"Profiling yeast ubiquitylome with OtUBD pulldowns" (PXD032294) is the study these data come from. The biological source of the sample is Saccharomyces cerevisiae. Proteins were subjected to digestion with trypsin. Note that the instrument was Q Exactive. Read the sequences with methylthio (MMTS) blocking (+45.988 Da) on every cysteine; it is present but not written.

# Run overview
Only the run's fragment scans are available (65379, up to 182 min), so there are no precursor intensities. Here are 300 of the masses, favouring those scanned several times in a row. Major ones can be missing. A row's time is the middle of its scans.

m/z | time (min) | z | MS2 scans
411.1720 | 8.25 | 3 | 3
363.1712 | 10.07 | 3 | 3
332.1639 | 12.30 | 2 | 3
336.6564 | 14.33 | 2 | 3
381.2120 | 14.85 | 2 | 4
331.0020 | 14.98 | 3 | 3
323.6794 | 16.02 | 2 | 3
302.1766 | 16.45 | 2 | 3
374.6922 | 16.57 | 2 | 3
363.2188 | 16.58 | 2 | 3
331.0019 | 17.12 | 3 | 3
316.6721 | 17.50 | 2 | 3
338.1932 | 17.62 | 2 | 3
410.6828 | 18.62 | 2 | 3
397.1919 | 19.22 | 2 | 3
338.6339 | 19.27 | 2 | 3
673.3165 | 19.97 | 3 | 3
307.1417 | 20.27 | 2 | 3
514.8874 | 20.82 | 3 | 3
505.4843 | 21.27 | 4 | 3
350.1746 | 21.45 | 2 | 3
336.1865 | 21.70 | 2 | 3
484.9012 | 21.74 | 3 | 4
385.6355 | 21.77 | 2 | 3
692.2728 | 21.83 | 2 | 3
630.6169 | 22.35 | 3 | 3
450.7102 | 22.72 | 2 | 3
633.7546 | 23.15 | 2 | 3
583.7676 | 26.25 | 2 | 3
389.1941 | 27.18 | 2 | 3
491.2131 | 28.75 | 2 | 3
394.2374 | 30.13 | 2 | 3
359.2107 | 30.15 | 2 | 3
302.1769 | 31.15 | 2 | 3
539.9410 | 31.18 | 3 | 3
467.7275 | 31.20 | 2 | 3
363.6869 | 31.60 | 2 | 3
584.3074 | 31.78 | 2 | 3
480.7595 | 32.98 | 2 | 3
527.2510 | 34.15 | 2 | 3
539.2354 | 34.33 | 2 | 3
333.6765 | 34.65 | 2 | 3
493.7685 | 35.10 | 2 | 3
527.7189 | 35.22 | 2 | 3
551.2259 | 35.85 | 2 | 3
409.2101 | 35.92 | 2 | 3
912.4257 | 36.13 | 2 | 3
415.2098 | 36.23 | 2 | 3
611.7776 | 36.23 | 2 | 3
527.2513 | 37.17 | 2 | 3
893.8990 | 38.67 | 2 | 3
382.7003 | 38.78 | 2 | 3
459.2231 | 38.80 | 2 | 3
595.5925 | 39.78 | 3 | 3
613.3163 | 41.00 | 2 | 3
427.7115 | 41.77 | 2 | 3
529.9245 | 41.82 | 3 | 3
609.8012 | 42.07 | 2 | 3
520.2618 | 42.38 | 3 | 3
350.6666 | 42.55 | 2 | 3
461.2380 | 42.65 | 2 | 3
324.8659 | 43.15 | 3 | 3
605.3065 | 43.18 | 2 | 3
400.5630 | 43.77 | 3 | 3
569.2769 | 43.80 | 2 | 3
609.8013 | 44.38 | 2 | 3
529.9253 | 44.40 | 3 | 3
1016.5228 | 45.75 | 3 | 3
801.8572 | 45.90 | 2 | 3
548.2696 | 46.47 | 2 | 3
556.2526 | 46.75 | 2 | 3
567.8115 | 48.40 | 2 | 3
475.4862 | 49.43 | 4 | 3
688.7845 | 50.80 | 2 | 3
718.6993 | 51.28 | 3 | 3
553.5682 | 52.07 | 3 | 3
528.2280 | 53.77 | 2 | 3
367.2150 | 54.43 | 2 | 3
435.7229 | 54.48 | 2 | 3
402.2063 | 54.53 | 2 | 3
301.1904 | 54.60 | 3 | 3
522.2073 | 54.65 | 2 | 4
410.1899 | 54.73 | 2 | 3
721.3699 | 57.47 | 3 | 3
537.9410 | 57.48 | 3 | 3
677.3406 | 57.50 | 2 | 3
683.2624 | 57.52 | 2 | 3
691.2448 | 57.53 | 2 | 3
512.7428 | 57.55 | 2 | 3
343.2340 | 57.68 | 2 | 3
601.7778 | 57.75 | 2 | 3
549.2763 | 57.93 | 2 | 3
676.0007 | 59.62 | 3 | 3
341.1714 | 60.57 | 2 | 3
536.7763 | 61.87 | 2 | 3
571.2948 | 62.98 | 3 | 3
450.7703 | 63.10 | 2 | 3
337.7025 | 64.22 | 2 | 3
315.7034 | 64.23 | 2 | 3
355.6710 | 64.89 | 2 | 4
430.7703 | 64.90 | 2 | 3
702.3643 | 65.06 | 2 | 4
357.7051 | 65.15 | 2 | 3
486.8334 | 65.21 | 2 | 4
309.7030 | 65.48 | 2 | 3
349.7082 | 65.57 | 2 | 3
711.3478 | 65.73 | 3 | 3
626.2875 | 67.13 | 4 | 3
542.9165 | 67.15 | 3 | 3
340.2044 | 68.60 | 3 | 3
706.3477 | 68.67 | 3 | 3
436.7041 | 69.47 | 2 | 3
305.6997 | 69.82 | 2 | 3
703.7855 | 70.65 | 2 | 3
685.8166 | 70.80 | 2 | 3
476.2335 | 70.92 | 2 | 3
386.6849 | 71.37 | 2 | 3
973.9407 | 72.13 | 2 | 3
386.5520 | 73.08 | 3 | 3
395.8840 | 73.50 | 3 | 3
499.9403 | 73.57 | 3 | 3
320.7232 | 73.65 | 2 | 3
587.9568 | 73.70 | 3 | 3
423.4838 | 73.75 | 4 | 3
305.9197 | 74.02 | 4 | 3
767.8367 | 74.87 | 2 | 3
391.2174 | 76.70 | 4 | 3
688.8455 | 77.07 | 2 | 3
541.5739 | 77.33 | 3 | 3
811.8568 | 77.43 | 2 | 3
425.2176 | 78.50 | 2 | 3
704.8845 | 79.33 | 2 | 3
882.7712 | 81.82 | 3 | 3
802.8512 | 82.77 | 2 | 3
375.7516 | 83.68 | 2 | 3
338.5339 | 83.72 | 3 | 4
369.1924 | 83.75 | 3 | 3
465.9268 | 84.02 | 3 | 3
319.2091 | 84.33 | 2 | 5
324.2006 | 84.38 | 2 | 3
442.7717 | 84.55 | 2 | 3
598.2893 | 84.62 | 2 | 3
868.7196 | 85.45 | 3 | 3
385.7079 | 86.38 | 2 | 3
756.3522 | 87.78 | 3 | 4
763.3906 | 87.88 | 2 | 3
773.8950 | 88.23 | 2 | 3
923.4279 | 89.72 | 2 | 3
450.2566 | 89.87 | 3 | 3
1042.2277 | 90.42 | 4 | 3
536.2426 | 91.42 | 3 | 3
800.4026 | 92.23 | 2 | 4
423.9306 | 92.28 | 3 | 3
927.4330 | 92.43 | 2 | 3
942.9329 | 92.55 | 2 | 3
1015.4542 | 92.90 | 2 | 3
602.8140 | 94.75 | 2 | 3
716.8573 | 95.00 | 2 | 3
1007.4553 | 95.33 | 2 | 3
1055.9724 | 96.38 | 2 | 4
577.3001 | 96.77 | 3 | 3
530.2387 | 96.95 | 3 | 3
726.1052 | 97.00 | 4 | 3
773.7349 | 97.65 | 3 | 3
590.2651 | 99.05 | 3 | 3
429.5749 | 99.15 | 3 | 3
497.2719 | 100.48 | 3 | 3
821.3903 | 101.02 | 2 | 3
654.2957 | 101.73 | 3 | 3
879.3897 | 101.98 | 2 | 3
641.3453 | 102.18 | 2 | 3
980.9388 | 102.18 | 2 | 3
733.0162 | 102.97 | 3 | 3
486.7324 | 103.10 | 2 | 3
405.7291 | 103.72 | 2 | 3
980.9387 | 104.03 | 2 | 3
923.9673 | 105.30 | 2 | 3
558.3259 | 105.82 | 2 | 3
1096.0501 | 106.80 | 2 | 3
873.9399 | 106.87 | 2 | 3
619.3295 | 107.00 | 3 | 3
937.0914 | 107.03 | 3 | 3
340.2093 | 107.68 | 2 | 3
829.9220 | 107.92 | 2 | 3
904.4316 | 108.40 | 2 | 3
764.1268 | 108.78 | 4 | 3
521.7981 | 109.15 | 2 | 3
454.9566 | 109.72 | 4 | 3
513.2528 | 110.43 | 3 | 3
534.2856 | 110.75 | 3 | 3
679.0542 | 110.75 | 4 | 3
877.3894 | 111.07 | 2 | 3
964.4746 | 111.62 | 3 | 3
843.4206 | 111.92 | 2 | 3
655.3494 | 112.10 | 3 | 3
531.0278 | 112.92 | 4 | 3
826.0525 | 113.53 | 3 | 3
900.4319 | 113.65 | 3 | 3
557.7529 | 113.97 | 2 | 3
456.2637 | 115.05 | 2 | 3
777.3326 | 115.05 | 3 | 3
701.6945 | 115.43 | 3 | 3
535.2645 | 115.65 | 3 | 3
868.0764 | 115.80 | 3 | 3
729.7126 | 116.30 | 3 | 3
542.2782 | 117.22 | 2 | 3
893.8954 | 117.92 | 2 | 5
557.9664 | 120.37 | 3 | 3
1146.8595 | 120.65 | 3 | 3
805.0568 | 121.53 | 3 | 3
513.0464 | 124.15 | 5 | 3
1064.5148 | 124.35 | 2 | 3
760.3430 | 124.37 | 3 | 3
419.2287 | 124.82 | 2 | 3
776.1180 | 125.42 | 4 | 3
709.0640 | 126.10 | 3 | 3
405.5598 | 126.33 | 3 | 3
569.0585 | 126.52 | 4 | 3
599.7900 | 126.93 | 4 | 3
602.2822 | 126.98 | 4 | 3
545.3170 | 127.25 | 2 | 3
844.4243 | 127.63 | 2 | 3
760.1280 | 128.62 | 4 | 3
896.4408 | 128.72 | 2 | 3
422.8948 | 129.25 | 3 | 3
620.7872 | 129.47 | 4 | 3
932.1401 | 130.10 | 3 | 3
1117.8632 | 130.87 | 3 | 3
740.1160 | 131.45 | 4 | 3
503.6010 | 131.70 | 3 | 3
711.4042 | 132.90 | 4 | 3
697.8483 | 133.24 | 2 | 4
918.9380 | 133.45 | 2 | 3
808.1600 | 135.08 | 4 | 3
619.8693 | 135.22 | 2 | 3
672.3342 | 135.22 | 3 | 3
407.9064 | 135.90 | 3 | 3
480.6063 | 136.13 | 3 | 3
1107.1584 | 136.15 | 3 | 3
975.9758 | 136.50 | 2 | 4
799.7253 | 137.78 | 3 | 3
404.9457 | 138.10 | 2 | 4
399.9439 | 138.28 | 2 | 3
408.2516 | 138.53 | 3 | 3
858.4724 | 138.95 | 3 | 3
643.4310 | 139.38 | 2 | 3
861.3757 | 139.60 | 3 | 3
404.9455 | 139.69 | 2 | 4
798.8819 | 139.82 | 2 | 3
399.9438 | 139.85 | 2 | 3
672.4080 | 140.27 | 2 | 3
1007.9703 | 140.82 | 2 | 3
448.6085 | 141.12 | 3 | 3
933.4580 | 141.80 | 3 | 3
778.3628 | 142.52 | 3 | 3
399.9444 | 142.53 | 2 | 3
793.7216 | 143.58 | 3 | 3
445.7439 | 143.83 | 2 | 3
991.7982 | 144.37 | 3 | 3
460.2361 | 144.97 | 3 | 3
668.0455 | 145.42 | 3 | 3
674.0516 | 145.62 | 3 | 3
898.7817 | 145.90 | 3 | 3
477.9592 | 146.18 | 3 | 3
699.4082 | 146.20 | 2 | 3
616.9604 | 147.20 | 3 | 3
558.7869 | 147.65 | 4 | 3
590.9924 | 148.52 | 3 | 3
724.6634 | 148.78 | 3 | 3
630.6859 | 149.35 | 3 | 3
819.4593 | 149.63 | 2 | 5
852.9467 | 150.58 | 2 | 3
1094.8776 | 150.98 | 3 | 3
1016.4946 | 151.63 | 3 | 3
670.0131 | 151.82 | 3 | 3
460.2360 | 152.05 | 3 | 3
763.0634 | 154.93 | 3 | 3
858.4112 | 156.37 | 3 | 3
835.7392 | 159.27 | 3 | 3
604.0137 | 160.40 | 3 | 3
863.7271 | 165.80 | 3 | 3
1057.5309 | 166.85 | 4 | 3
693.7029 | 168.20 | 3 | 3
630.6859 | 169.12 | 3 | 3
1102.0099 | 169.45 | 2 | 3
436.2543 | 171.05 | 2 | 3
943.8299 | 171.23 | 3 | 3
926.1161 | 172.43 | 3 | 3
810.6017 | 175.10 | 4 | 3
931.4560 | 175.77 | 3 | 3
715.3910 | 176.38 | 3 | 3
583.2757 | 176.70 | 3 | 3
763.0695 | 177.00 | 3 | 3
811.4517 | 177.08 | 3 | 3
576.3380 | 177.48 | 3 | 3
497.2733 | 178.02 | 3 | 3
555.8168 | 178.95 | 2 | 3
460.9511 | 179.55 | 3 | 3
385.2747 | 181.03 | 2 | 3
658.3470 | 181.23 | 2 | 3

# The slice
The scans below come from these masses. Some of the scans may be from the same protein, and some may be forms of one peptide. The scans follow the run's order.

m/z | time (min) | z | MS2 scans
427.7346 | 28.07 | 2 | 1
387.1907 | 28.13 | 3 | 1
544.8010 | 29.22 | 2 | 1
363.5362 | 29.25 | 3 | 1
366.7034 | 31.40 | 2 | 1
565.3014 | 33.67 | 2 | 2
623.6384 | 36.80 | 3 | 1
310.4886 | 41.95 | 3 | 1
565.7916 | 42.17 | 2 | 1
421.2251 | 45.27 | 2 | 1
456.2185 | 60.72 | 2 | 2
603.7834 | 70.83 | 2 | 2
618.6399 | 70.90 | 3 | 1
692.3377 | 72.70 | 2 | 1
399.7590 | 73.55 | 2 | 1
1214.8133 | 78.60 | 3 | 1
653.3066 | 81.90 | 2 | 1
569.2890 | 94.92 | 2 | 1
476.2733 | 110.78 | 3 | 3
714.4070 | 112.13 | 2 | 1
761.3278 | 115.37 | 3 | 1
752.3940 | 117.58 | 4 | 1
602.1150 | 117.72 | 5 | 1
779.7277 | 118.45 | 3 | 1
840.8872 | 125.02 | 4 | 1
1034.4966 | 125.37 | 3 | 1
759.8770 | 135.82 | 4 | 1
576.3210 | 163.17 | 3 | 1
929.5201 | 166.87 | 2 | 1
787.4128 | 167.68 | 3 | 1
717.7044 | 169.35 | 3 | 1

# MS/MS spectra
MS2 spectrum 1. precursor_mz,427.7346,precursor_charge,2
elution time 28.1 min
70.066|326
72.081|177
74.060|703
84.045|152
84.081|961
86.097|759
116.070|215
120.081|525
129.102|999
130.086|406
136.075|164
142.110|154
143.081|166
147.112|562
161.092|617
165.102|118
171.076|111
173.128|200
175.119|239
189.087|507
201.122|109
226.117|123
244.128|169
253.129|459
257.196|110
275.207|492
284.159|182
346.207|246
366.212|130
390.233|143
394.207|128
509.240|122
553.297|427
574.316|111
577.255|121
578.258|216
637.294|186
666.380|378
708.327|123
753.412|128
Labelled peaks:
  147.112 y1 +K
  275.207 y2 +K
  390.233 y3 +D
  553.297 y4 +Y
  666.380 y5 +L
  753.412 y6 +S
  189.087 b2 +TS
  129.102 y1-H2O
  130.086 y1-NH3
  257.196 y2-H2O
  171.076 b2-H2O
  284.159 b3-H2O
  74.060 a1
  161.092 a2
  173.128 SL-CO internal
  201.122 SL internal
  244.128 DK internal
  84.081 immonium K-NH3
  86.097 immonium L/I
  136.075 immonium Y
Match: TSLYDKK
Probability: 99%
Protein: Cys-Gly metallodipeptidase DUG1 (DUG1, P43616)

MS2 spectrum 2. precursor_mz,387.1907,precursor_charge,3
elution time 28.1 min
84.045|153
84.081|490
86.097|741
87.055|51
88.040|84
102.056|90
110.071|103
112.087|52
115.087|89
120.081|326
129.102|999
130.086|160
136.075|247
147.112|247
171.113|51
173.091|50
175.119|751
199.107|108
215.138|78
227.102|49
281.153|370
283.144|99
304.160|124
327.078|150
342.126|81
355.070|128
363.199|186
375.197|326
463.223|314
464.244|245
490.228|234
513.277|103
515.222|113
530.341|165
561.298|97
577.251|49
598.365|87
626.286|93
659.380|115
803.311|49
Labelled peaks:
  175.119 y1 +R
  304.160 y2 +E
  375.197 y3 +A
  490.228 y4 +D
  577.251 y5 +S
  803.311 y7-H2O
  515.222 y9-NH3^2
  342.126 PED internal
  84.045 immonium E-H2O
  84.081 immonium K-NH3
  86.097 immonium L/I
  88.040 immonium D
  102.056 immonium E
  112.087 immonium R-NH3
Match: LKPEDSDAER
Probability: 99%
Protein: Inhibitory regulator protein IRA2 (IRA2, P19158)

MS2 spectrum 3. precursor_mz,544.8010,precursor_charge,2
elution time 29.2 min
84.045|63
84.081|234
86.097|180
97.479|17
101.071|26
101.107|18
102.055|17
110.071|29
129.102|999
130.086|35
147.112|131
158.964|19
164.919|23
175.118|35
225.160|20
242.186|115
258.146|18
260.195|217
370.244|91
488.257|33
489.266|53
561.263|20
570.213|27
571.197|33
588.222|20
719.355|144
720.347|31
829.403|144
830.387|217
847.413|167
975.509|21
Labelled peaks:
  147.112 y1 +K
  260.195 y2 +L
  489.266 y4 +ND
  719.355 y6 +TE
  847.413 y7 +Q
  975.509 y8 +K
  488.257 y8^2
  242.186 b2 +LK
  370.244 b3 +Q
  829.403 b7
  129.102 y1-H2O
  130.086 y1-NH3
  830.387 y7-NH3
  225.160 b2-NH3
  84.045 immonium E-H2O
  84.081 immonium K-NH3
  86.097 immonium L/I
  101.071 immonium Q
  101.107 immonium K
  102.055 immonium E
Match: LKQTENDLK
Probability: 99%
Protein: 26S proteasome regulatory subunit 7 homolog (RPT1, P33299)

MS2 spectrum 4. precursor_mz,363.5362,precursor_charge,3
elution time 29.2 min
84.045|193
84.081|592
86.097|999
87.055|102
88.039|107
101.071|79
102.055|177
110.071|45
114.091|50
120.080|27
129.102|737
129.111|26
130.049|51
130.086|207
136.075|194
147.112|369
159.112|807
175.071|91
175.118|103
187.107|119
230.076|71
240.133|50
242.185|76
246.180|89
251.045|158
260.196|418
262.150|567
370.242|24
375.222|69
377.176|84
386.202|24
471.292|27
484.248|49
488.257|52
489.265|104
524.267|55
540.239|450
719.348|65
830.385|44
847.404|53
The same neutral mass as scan 3, in a different charge state and at about the same time. Shared peaks include that scan's b2, b3, y1, y2, y4, y6, y7 and y8^2.
Labelled peaks:
  147.112 y1 +K
  260.196 y2 +L
  375.222 y3 +D
  489.265 y4 +N
  719.348 y6 +TE
  847.404 y7 +Q
  488.257 y8^2 +K
  242.185 b2 +LK
  370.242 b3 +Q
  471.292 b4 +T
  129.102 y1-H2O
  130.086 y1-NH3
  830.385 y7-NH3
  84.045 immonium E-H2O
  84.081 immonium K-NH3
  86.097 immonium L/I
  87.055 immonium N
  88.039 immonium D
  101.071 immonium Q
  102.055 immonium E
Match: LKQTENDLK
Probability: 99%
Protein: 26S proteasome regulatory subunit 7 homolog (RPT1, P33299)

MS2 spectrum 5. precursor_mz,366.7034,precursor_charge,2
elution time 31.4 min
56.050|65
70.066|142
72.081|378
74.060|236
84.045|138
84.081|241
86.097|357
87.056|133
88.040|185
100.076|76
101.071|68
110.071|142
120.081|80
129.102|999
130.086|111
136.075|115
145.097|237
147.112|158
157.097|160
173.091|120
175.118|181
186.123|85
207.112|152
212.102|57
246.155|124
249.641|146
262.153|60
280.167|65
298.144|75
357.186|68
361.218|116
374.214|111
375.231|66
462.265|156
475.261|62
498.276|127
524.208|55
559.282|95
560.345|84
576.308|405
Labelled peaks:
  175.118 y1 +R
  262.153 y2 +S
  375.231 y3 +L
  462.265 y4 +S
  576.308 y5 +N
  157.097 b2 +GV
  559.282 y5-NH3
  129.102 a2
  72.081 immonium V
  86.097 immonium L/I
  87.056 immonium N
Match: GVNSLSR
Probability: 98%
Protein: Vacuolar amino acid transporter 1 (AVT1, P47082)

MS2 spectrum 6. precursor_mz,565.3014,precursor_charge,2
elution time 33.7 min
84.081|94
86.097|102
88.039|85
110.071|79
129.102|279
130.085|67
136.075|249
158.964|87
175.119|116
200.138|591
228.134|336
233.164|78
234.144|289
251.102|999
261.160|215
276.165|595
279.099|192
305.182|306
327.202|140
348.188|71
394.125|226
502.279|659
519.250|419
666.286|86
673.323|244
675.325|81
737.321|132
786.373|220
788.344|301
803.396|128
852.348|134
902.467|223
Labelled peaks:
  234.144 y2 +SK
  348.188 y3 +N
  803.396 y7
  902.467 y8 +V
  228.134 b2 +NL
  327.202 b3 +V
  129.102 y1-H2O
  130.085 y1-NH3
  786.373 y7-NH3
  200.138 a2
  84.081 immonium K-NH3
  86.097 immonium L/I
Match: NLVQAQQNSK
Probability: 90%
Protein: Vacuolar protein sorting-associated protein 17 (VPS17, P32913)

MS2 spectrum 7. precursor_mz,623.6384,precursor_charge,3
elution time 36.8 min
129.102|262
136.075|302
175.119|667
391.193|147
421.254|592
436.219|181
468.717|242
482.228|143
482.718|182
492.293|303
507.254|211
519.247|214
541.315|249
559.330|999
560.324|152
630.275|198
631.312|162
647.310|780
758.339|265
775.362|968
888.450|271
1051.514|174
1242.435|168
Labelled peaks:
  175.119 y1 +R
  391.193 y3 +SE
  519.247 y4 +Q
  647.310 y5 +Q
  775.362 y6 +Q
  888.450 y7 +I
  1051.514 y8 +Y
  630.275 y5-NH3
  758.339 y6-NH3
  436.219 y7-NH3^2
  482.228 b8-H2O^2
  482.718 b8-NH3^2
  136.075 immonium Y
Match: QLSHHQSYIQQQSER
Probability: 99%
Protein: Inhibitory regulator protein IRA2 (IRA2, P19158)

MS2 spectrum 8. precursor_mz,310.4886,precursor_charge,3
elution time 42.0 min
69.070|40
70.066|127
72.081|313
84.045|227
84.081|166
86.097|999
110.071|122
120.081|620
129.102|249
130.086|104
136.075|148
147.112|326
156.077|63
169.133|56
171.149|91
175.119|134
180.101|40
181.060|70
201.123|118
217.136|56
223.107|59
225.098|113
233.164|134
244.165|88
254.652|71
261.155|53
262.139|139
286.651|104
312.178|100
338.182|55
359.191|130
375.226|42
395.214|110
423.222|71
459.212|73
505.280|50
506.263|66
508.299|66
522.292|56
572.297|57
Labelled peaks:
  175.119 y1 +R
  312.178 y2 +H
  459.212 y3 +M(+15.99)
  572.297 y4 +L
  286.651 y4^2
  395.214 y3-CH4SO
  508.299 y4-CH4SO
  254.652 y4-CH4SO^2
  84.045 immonium E-H2O
  86.097 immonium L/I
  110.071 immonium H
Match: EDILM(+15.99)HR
Probability: 99%
Protein: Cys-Gly metallodipeptidase DUG1 (DUG1, P43616)

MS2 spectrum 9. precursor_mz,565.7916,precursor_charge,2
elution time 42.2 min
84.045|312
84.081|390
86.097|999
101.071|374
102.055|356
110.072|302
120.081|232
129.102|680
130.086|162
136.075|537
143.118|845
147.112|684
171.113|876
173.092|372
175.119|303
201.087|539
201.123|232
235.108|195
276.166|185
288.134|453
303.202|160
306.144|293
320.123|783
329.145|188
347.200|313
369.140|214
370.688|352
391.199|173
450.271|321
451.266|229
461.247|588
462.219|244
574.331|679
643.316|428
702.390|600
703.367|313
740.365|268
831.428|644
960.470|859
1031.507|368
Labelled peaks:
  175.119 y1 +R
  276.166 y2 +T
  347.200 y3 +A
  461.247 y4 +N
  574.331 y5 +L
  702.390 y6 +Q
  831.428 y7 +E
  960.470 y8 +E
  1031.507 y9 +A
  171.113 b2 +VA
  143.118 a2
  173.092 AT internal
  201.087 AE internal
  84.045 immonium E-H2O
  86.097 immonium L/I
  101.071 immonium Q
  102.055 immonium E
Match: VAEEQLNATR
Probability: 99%
Protein: ATP-dependent permease MDL1, mitochondrial (MDL1, P33310)

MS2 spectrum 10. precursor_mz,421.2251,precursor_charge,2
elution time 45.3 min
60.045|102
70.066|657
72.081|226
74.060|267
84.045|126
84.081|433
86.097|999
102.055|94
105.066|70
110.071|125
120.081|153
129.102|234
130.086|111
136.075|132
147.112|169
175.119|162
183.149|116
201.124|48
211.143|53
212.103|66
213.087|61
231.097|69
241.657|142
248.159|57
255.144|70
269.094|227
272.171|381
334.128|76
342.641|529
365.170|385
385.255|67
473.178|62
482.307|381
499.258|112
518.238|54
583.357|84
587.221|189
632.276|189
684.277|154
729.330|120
Labelled peaks:
  175.119 y1 +R
  272.171 y2 +P
  385.255 y3 +L
  482.307 y4 +P
  241.657 y4^2
  583.357 y5 +T
  255.144 y2-NH3
  102.055 a1
  231.097 a2
  183.149 PL-CO internal
  211.143 PL internal
  70.066 immonium P
  74.060 immonium T
  84.045 immonium E-H2O
  86.097 immonium L/I
Match: EETPLPR
Probability: 99%
Protein: Heme-responsive zinc finger transcription factor HAP1 (HAP1, P0CE41)

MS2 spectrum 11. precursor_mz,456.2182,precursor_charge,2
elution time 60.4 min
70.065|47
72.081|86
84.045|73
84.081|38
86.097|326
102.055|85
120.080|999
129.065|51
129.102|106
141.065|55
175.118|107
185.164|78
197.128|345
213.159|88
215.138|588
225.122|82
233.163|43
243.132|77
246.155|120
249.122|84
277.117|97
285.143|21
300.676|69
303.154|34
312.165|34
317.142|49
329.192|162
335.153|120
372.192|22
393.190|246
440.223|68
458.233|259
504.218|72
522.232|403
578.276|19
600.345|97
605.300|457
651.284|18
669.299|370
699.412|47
Labelled peaks:
  175.118 y1 +R
  246.155 y2 +A
  393.190 y3 +M(+15.99)
  522.232 y4 +E
  669.299 y5 +F
  335.153 y5^2
  243.132 b2 +EL
  329.192 y3-CH4SO
  458.233 y4-CH4SO
  504.218 y4-H2O
  605.300 y5-CH4SO
  651.284 y5-H2O
  303.154 y5-CH4SO^2
  225.122 b2-H2O
  372.192 b3-H2O
  102.055 a1
  215.138 a2
  249.122 FE-CO internal
  277.117 FE internal
  84.045 immonium E-H2O
  86.097 immonium L/I
  120.080 immonium F
Match: ELFEM(+15.99)AR
Probability: 99%
Protein: 26S proteasome regulatory subunit 7 homolog (RPT1, P33299)

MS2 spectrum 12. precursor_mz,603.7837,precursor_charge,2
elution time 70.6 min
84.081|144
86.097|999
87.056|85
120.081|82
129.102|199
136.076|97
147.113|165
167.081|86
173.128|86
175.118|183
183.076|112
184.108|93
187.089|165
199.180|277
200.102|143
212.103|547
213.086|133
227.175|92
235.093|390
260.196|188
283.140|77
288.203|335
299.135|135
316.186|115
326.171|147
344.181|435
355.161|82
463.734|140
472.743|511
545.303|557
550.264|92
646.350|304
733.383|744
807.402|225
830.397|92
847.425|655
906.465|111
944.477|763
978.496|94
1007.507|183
Labelled peaks:
  175.118 y1 +R
  288.203 y2 +L
  545.303 y5 +GAE
  646.350 y6 +T
  733.383 y7 +S
  847.425 y8 +N
  944.477 y9 +P
  472.743 y9^2
  830.397 y8-NH3
  463.734 y9-H2O^2
  235.093 a2
  184.108 PN-CO internal
  212.103 PN internal
  299.135 PNS internal
  86.097 immonium L/I
  87.056 immonium N
Match: LCPNSTGAELR
Probability: 99%
Protein: 26S proteasome regulatory subunit 7 homolog (RPT1, P33299)

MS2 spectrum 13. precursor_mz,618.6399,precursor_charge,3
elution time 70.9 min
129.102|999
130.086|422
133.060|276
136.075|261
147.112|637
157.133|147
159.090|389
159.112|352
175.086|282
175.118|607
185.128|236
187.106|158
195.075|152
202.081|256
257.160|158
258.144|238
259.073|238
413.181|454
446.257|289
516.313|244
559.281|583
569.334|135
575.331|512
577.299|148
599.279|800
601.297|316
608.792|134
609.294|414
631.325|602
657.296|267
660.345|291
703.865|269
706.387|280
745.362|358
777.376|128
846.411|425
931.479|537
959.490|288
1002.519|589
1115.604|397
Labelled peaks:
  147.112 y1 +K
  516.313 y4 +QLQ
  931.479 y8
  1002.519 y9 +A
  1115.604 y10 +L
  660.345 y12^2 +GF
  703.865 y13^2 +S
  777.376 y14^2 +M(+15.99)
  187.106 b2 +VS
  129.102 y1-H2O
  130.086 y1-NH3
  257.160 y2-H2O
  258.144 y2-NH3
  159.112 a2
Match: VSNM(+15.99)SGFLAGDKDQLQK
Probability: 99%
Protein: Heme-responsive zinc finger transcription factor HAP1 (HAP1, P0CE41)

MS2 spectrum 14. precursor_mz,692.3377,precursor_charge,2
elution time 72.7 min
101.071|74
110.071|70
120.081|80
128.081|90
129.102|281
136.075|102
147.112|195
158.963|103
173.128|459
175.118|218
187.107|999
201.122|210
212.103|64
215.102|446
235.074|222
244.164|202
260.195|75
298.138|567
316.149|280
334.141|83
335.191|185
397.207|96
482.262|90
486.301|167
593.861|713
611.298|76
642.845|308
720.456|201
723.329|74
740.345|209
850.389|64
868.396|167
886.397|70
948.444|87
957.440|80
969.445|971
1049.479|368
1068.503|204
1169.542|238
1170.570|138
Labelled peaks:
  147.112 y1 +K
  335.191 y3 +ST
  482.262 y4 +F
  611.298 y5 +E
  740.345 y6 +E
  868.396 y7 +Q
  969.445 y8 +T
  1068.503 y9 +V
  1169.542 y10 +T
  215.102 b2 +DV
  316.149 b3 +T
  1049.479 b9
  129.102 y1-H2O
  723.329 y6-NH3
  850.389 y7-H2O
  298.138 b3-H2O
  397.207 b4-H2O
  187.107 a2
  173.128 VT-CO internal
  201.122 VT internal
  101.071 immonium Q
  120.081 immonium F
Match: DVTVTQEEFSTK
Probability: 99%
Protein: Exocyst complex component EXO84 (EXO84, P38261)

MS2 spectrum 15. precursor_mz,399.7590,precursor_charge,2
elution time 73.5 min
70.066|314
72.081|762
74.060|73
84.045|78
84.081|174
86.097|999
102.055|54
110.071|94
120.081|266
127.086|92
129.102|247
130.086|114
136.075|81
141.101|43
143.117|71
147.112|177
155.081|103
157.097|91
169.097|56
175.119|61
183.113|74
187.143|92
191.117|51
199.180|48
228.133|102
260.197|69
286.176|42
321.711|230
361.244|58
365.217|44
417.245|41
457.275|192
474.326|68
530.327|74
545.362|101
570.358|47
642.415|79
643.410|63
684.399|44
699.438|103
Labelled peaks:
  147.112 y1 +K
  260.197 y2 +L
  361.244 y3 +T
  474.326 y4 +I
  545.362 y5 +A
  642.415 y6 +P
  321.711 y6^2
  699.438 y7 +G
  157.097 b2 +VG
  130.086 y1-NH3
  129.102 a2
  127.086 GP-CO internal
  141.101 PA-CO internal
  155.081 GP internal
  169.097 PA internal
  286.176 AIT internal
  70.066 immonium P
  72.081 immonium V
  74.060 immonium T
  84.081 immonium K-NH3
  86.097 immonium L/I
Match: VGPAITLK
Probability: 99%
Protein: Mitochondrial distribution and morphology protein 12 (MDM12, Q92328)

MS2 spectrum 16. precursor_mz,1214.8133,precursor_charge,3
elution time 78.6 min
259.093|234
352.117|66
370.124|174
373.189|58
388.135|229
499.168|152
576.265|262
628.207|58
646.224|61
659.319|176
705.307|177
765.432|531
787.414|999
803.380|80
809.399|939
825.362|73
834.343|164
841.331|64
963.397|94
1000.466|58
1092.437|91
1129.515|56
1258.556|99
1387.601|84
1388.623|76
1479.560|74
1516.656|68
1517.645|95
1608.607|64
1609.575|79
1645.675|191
Labelled peaks:
  576.265 y6
  705.307 y7 +E
  834.343 y8 +E
  963.397 y9 +E
  1092.437 y10 +E
  1479.560 y13 +EEE
  1608.607 y14 +E
  1000.466 b9
  1129.515 b10 +E
  1258.556 b11 +E
  1387.601 b12 +E
  1516.656 b13 +E
  1645.675 b14 +E
  370.124 EEE-H2O internal
  388.135 EEE internal
Match: IGENTAREEEEEEEEEEEEEEEEEEGKEGDA as its M+2 isotope
Probability: 90%
Protein: Glycerol-3-phosphate O-acyltransferase 1 (SCT1, P32784)

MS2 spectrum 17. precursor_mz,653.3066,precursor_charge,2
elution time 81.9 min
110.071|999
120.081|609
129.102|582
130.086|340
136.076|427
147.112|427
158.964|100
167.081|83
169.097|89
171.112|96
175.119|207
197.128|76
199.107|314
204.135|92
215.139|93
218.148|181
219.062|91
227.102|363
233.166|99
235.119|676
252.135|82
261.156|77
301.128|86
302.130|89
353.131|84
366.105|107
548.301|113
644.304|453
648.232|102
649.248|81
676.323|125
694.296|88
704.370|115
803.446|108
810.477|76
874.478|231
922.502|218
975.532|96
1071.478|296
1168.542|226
Labelled peaks:
  147.112 y1 +K
  218.148 y2 +A
  548.301 y6
  922.502 y9 +FNL
  1071.478 y10 +C
  1168.542 y11 +P
  235.119 b2 +HP
  129.102 y1-H2O
  130.086 y1-NH3
  366.105 b3-H2O
  644.304 p-H2O^2
  171.112 LG internal
  110.071 immonium H
  120.081 immonium F
Match: HPCFNLGATTAK
Probability: 99%
Protein: DNA mismatch repair protein MSH6 (MSH6, Q03834)

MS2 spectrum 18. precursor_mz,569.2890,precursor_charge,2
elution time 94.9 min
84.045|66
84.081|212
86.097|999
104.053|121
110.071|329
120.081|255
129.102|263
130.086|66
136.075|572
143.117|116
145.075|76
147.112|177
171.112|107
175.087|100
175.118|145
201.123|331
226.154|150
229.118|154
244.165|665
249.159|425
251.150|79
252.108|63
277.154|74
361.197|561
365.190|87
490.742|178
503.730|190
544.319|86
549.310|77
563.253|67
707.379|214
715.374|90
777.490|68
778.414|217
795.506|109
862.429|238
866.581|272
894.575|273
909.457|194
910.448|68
Labelled peaks:
  175.118 y1 +R
  544.319 y5
  707.379 y6 +Y
  778.414 y7 +A
  909.457 y8 +M
  229.118 b2 +DI
  201.123 a2
  86.097 immonium L/I
  104.053 immonium M
  136.075 immonium Y
Match: DIMAYNAALR
Probability: 99%
Protein: Glycerol-3-phosphate O-acyltransferase 1 (SCT1, P32784)

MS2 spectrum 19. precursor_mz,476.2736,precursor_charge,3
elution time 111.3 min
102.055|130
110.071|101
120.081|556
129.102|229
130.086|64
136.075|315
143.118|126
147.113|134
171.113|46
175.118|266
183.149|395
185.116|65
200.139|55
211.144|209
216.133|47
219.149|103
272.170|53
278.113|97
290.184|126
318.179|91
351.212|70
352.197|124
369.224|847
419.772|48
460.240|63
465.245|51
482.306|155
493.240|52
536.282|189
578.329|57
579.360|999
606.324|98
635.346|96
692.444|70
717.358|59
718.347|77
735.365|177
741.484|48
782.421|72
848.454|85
Labelled peaks:
  175.118 y1 +R
  272.170 y2 +P
  369.224 y3 +P
  185.116 y3^2
  482.306 y4 +L
  579.360 y5 +P
  290.184 y5^2
  692.444 y6 +L
  216.133 b2 +SK
  493.240 b4 +YN
  606.324 b5 +I
  735.365 b6 +E
  848.454 b7 +L
  578.329 b10^2 +PLP
  351.212 y3-H2O
  352.197 y3-NH3
  717.358 b6-H2O
  465.245 a4
  183.149 LP-CO internal
  211.144 LP internal
  278.113 YN internal
  102.055 immonium E
  136.075 immonium Y
Match: SKYNIELPLPPR
Probability: 99%
Protein: 26S proteasome regulatory subunit 7 homolog (RPT1, P33299)

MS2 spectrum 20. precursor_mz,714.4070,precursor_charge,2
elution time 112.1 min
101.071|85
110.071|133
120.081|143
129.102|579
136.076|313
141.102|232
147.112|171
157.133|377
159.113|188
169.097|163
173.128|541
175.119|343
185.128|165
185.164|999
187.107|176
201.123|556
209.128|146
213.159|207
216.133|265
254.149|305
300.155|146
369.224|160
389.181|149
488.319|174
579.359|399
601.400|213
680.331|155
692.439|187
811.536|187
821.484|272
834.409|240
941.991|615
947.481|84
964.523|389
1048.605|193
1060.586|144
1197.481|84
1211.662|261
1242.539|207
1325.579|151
Labelled peaks:
  175.119 y1 +R
  369.224 y3 +PP
  579.359 y5 +PL
  692.439 y6 +L
  821.484 y7 +E
  1048.605 y9 +NI
  1211.662 y10 +Y
  216.133 b2 +SK
  136.076 immonium Y
Match: SKYNIELPLPPR as its M+1 isotope
Probability: 99%
Protein: 26S proteasome regulatory subunit 7 homolog (RPT1, P33299)

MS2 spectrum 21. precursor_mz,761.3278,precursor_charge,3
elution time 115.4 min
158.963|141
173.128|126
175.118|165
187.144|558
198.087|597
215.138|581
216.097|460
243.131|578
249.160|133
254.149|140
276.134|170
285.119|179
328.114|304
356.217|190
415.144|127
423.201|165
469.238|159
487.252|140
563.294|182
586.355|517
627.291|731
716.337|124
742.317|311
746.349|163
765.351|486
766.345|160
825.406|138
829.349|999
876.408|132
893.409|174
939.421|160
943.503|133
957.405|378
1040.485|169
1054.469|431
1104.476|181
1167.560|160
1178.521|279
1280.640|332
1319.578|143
Labelled peaks:
  175.118 y1 +R
  423.201 y3 +M(+15.99)T
  627.291 y5 +GF
  742.317 y6 +D
  829.349 y7 +S
  957.405 y8 +Q
  1104.476 y9 +F
  216.097 b3 +GSA
  563.294 y5-CH4SO
  765.351 y7-CH4SO
  893.409 y8-CH4SO
  198.087 b3-H2O
  328.114 PDD internal
  415.144 SPDD internal
Match: GSAFSPDDSVSQFQSDGFM(+15.99)TR
Probability: 90%
Protein: Vacuolar amino acid transporter 1 (AVT1, P47082)

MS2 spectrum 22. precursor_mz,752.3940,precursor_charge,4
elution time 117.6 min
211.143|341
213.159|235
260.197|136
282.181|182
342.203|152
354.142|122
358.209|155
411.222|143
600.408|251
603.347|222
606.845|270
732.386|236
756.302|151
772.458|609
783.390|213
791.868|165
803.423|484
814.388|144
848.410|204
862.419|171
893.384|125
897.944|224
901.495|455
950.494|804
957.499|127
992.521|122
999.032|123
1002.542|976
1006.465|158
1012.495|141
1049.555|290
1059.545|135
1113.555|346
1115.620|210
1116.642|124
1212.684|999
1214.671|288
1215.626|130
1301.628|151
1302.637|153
Labelled peaks:
  260.197 y2 +LK
  600.408 y5 +IQV
  772.458 y7 +GD
  901.495 y8 +E
  1002.542 y9 +T
  1115.620 y10 +L
  1212.684 y11 +P
  606.845 y11^2
  282.181 b3 +APL
  411.222 b4 +E
  756.302 b7 +DDD
  1012.495 b9 +KK
  791.868 b14^2
  848.410 b15^2 +I
  897.944 b16^2 +V
  211.143 PL internal
  213.159 IV internal
Match: APLEDDDKKPDDDKIVPLTEGDIQVLK
Probability: 99%
Protein: 26S proteasome regulatory subunit 7 homolog (RPT1, P33299)

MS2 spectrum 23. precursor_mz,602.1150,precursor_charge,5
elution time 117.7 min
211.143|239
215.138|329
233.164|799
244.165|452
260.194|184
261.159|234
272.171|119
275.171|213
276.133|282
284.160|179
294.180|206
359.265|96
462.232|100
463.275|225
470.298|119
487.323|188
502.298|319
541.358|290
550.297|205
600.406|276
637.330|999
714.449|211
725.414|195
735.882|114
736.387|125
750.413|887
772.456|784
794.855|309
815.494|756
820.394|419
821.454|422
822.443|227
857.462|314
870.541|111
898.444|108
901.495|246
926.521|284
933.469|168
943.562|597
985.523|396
The same neutral mass as scan 22, at another charge and at about the same time. Recurring here: scan 22's y2, y5, y7 and y8.
Labelled peaks:
  260.194 y2 +LK
  359.265 y3 +V
  487.323 y4 +Q
  244.165 y4^2
  600.406 y5 +I
  772.456 y7 +GD
  901.495 y8 +E
  470.298 y4-NH3
  985.523 y9-NH3
Match: APLEDDDKKPDDDKIVPLTEGDIQVLK
Probability: 60%
Protein: 26S proteasome regulatory subunit 7 homolog (RPT1, P33299), if the peptide is right

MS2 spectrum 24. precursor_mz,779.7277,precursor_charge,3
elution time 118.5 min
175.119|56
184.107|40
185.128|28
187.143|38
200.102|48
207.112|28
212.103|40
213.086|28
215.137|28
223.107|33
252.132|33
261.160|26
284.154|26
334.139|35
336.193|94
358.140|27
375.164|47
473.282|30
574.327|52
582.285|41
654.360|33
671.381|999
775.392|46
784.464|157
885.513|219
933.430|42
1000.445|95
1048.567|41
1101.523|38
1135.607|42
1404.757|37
Labelled peaks:
  175.119 y1 +R
  473.282 y4 +INA
  574.327 y5 +T
  671.381 y6 +P
  336.193 y6^2
  784.464 y7 +L
  885.513 y8 +T
  1048.567 y9 +Y
  1135.607 y10 +S
  1404.757 y13 +PAT
  212.103 b2 +NP
  375.164 b3 +Y
  933.430 b8
  1101.523 b10 +PA
  358.140 b3-NH3
  184.107 a2
  187.143 TL-CO internal
  213.086 DP internal
  215.137 TL internal
Match: NPYSDLKDPATSYTLPTINAR
Probability: 99%
Protein: Exocyst complex component EXO84 (EXO84, P38261)

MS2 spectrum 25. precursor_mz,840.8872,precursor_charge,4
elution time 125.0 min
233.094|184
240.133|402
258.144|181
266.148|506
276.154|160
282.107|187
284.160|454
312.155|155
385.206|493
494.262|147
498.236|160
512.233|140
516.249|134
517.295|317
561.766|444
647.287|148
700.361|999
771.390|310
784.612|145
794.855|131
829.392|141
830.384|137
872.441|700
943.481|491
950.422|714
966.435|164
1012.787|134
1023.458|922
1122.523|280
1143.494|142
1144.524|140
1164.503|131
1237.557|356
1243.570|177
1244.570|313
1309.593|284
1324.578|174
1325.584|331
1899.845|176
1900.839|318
Labelled peaks:
  276.154 y2 +EK
  517.295 y4 +QI
  966.435 y8
  1023.458 y9 +G
  512.233 y9^2
  1122.523 y10 +V
  561.766 y10^2
  1237.557 y11 +D
  1324.578 y12 +S
  794.855 y14^2 +TY
  1899.845 y17 +PDV
  950.422 y17^2
  1243.570 y22^2
  829.392 y22^3
  258.144 y2-H2O
  494.262 b5-H2O
  266.148 PSV-H2O internal
  284.160 PSV internal
  312.155 PDV internal
  385.206 PSVT internal
  516.249 PSVTM internal
  647.287 PSVTMM internal
  1900.839 y17 M+1
Match: IDPSVTMMTVEEKPDVTYSDVGGCKDQIEK
Probability: 90%
Protein: 26S proteasome regulatory subunit 7 homolog (RPT1, P33299)

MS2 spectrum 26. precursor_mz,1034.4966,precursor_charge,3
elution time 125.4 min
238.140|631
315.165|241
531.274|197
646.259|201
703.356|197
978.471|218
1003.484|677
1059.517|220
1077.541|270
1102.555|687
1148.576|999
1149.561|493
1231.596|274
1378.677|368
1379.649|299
Labelled peaks:
  1003.484 y8
  1102.555 y9 +V
  1231.596 y10 +E
  1378.677 y11 +F
  703.356 b7
  978.471 b10 +STS
  1077.541 b11 +V
  1148.576 b12 +A
  1059.517 b11-H2O
Match: KSESSLASTSVAPSSSSEFEVENEILEEK as its M+1 isotope
Probability: 90%
Protein: Glycerol-3-phosphate O-acyltransferase 1 (SCT1, P32784)

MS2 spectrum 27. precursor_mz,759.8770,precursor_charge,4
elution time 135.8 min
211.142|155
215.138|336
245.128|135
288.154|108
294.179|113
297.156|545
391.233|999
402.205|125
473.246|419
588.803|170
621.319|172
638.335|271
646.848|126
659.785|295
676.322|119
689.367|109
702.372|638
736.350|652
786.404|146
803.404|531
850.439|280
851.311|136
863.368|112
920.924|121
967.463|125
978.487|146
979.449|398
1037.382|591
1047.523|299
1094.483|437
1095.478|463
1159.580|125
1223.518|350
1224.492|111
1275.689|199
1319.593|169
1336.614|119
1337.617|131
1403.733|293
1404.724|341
Labelled peaks:
  294.179 y2 +FK
  391.233 y3 +P
  621.319 y5 +TE
  736.350 y6 +D
  979.449 y8 +GW
  1094.483 y9 +D
  1223.518 y10 +E
  1336.614 y11 +L
  588.803 b10^2
  1275.689 b11 +V
  638.335 b11^2
  1403.733 b12 +Q
  702.372 b12^2
  786.404 b14^2 +PA
  850.439 b15^2 +Q
  1319.593 y11-NH3
  1159.580 b10-NH3
  245.128 PF internal
  297.156 QPA internal
  1095.478 y9 M+1
  1337.617 y11 M+1
  1404.724 b12 M+1
Match: KTVLVYGHYDVQPAQLEDGWDTEPFK as its M+1 isotope
Probability: 90%
Protein: Cys-Gly metallodipeptidase DUG1 (DUG1, P43616)

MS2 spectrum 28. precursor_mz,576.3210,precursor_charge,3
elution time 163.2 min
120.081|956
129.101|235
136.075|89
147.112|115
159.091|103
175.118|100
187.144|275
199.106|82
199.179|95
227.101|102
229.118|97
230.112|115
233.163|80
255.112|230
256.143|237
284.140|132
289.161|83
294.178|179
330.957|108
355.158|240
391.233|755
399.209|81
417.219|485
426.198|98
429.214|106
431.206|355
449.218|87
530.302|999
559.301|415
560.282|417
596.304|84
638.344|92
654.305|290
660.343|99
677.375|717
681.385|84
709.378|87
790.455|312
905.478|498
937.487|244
Labelled peaks:
  175.118 y1 +R
  289.161 y2 +N
  417.219 y3 +Q
  530.302 y4 +L
  677.375 y5 +F
  790.455 y6 +L
  905.478 y7 +D
  638.344 b6
  709.378 b7 +A
  937.487 b9 +LD
  399.209 y3-H2O
  660.343 y5-NH3
  681.385 a7
  199.106 PE-CO internal
  227.101 PE internal
  229.118 LD internal
  355.158 PEQ internal
  426.198 PEQA internal
  654.305 PEQALD internal
  120.081 immonium F
Match: LGLPEQALDLFLQNR
Probability: 99%
Protein: Exocyst complex component EXO84 (EXO84, P38261)

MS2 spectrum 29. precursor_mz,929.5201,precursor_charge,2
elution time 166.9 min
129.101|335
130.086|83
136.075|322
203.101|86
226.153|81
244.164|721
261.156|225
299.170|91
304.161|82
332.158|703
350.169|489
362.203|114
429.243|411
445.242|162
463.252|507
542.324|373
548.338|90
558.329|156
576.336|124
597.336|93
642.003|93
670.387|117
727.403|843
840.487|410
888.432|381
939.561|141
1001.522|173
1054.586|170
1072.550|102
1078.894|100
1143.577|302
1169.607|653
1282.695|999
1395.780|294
Labelled peaks:
  244.164 y2 +PK
  429.243 y4 +GQ
  542.324 y5 +L
  670.387 y6 +Q
  727.403 y7 +G
  840.487 y8 +L
  939.561 y9 +V
  1054.586 y10 +D
  1169.607 y11 +D
  1282.695 y12 +I
  1395.780 y13 +L
  203.101 b2 +TT
  350.169 b3 +F
  463.252 b4 +L
  576.336 b5 +L
  129.101 y1-H2O
  130.086 y1-NH3
  226.153 y2-H2O
  332.158 b3-H2O
  445.242 b4-H2O
  558.329 b5-H2O
  548.338 a5
  261.156 FL internal
  299.170 LGQ internal
  362.203 TFL internal
Match: TTFLLIDDVLGQLGQPK
Probability: 99%
Protein: Inhibitory regulator protein IRA2 (IRA2, P19158)

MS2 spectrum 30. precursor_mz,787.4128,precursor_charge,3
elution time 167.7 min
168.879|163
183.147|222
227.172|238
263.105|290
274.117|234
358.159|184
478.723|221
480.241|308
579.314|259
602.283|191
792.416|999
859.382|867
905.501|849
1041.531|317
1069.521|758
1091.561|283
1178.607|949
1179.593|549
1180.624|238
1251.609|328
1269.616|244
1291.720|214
Labelled peaks:
  480.241 y4
  579.314 y5 +V
  792.416 y7 +NV
  905.501 y8 +I
  1091.561 y9 +W
  1178.607 y10 +S
  859.382 b9
  478.723 b10^2 +P
  1069.521 b11 +L
  1269.616 b13 +LS
  1251.609 b13-H2O
  227.172 LL internal
  274.117 SW internal
Match: GRGVTDDTGPLLSWINVVDAFK
Probability: 90%
Protein: Cys-Gly metallodipeptidase DUG1 (DUG1, P43616)

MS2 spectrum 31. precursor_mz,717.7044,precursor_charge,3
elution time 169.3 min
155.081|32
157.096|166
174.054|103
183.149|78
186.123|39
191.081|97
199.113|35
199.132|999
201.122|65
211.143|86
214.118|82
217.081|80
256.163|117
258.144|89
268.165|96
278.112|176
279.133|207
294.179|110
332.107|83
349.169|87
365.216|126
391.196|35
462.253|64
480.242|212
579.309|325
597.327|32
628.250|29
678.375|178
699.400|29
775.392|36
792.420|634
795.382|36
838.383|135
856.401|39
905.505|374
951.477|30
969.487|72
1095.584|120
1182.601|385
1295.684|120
Against scan 30, this peptide measures about 209.13 Da lighter. The peaks in common include scan 30's y4, y5, y7 and y8.
Labelled peaks:
  294.179 y2 +FK
  365.216 y3 +A
  480.242 y4 +D
  579.309 y5 +V
  678.375 y6 +V
  792.420 y7 +N
  905.505 y8 +I
  1095.584 y9 +W(+3.99)
  1182.601 y10 +S
  1295.684 y11 +L
  157.096 b2 +GV
  258.144 b3 +T
  856.401 b9
  969.487 b10 +L
  775.392 y7-NH3
  628.250 b7-H2O
  838.383 b9-H2O
  951.477 b10-H2O
  155.081 GP internal
  183.149 PL-CO internal
  186.123 NV-CO internal
  201.122 VT internal
  211.143 PL internal
  214.118 NV internal
  217.081 TD internal
  268.165 GPL internal
  278.112 SW(+3.99) internal
  332.107 TDD internal
  391.196 LSW(+3.99) internal
Match: GVTDDTGPLLSW(+3.99)INVVDAFK
Probability: 90%
Protein: Cys-Gly metallodipeptidase DUG1 (DUG1, P43616)

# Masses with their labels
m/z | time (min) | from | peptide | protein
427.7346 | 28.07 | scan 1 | TSLYDKK | DUG1
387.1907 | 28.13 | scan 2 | LKPEDSDAER | IRA2
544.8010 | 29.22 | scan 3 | LKQTENDLK | RPT1
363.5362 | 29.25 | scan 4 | LKQTENDLK | RPT1
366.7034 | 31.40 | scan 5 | GVNSLSR | AVT1
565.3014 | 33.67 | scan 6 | NLVQAQQNSK | VPS17
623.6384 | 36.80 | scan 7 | QLSHHQSYIQQQSER | IRA2
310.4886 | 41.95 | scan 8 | EDILM(+15.99)HR | DUG1
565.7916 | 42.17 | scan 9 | VAEEQLNATR | MDL1
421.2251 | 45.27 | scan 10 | EETPLPR | HAP1
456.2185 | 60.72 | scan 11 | ELFEM(+15.99)AR | RPT1
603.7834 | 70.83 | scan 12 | LCPNSTGAELR | RPT1
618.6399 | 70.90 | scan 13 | VSNM(+15.99)SGFLAGDKDQLQK | HAP1
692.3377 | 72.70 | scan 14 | DVTVTQEEFSTK | EXO84
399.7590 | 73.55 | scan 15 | VGPAITLK | MDM12
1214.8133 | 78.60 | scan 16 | IGENTAREEEEEEEEEEEEEEEEEEGKEGDA as its M+2 isotope | SCT1
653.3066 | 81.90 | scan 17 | HPCFNLGATTAK | MSH6
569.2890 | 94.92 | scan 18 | DIMAYNAALR | SCT1
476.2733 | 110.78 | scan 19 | SKYNIELPLPPR | RPT1
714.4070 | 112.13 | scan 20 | SKYNIELPLPPR as its M+1 isotope | RPT1
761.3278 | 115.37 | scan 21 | GSAFSPDDSVSQFQSDGFM(+15.99)TR | AVT1
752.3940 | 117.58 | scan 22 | APLEDDDKKPDDDKIVPLTEGDIQVLK | RPT1
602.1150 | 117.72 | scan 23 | APLEDDDKKPDDDKIVPLTEGDIQVLK (uncertain) | RPT1, if the peptide is right
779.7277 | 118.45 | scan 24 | NPYSDLKDPATSYTLPTINAR | EXO84
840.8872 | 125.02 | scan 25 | IDPSVTMMTVEEKPDVTYSDVGGCKDQIEK | RPT1
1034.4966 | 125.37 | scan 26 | KSESSLASTSVAPSSSSEFEVENEILEEK as its M+1 isotope | SCT1
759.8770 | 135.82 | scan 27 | KTVLVYGHYDVQPAQLEDGWDTEPFK as its M+1 isotope | DUG1
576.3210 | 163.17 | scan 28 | LGLPEQALDLFLQNR | EXO84
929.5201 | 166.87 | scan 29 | TTFLLIDDVLGQLGQPK | IRA2
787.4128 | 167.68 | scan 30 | GRGVTDDTGPLLSWINVVDAFK | DUG1
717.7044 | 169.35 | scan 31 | GVTDDTGPLLSW(+3.99)INVVDAFK | DUG1

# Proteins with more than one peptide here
- Scans 1, 8, 27, 30 and 31: 5 peptides of Cys-Gly metallodipeptidase DUG1 (DUG1, P43616). These scans cover residues 95-120, 132-153 and 300-313 of its 481 residues.
- Scans 2, 7 and 29: 3 peptides of Inhibitory regulator protein IRA2 (IRA2, P19158). These scans cover residues 431-445, 1786-1795 and 1981-1997 of its 3079 residues.
- Scans 3, 4, 11, 12, 19, 20, 22 and 25: 6 peptides of 26S proteasome regulatory subunit 7 homolog (RPT1, P33299). These scans cover residues 12-38, 49-57, 179-220, 293-299 and 410-420 of its 467 residues. Scan 23 may belong here too.
- Scans 5 and 21: 2 peptides of Vacuolar amino acid transporter 1 (AVT1, P47082). These scans cover residues 27-47 and 61-67 of its 602 residues.
- Scans 10 and 13: 2 peptides of Heme-responsive zinc finger transcription factor HAP1 (HAP1, P0CE41). These scans cover residues 316-322 and 1176-1192 of its 1502 residues.
- Scans 14, 24 and 28: 3 peptides of Exocyst complex component EXO84 (EXO84, P38261). These scans cover residues 42-62, 400-411 and 622-636 of its 753 residues.
- Scans 16, 18 and 26: 3 peptides of Glycerol-3-phosphate O-acyltransferase 1 (SCT1, P32784). These scans cover residues 404-413, 685-713 and 729-759 of its 759 residues.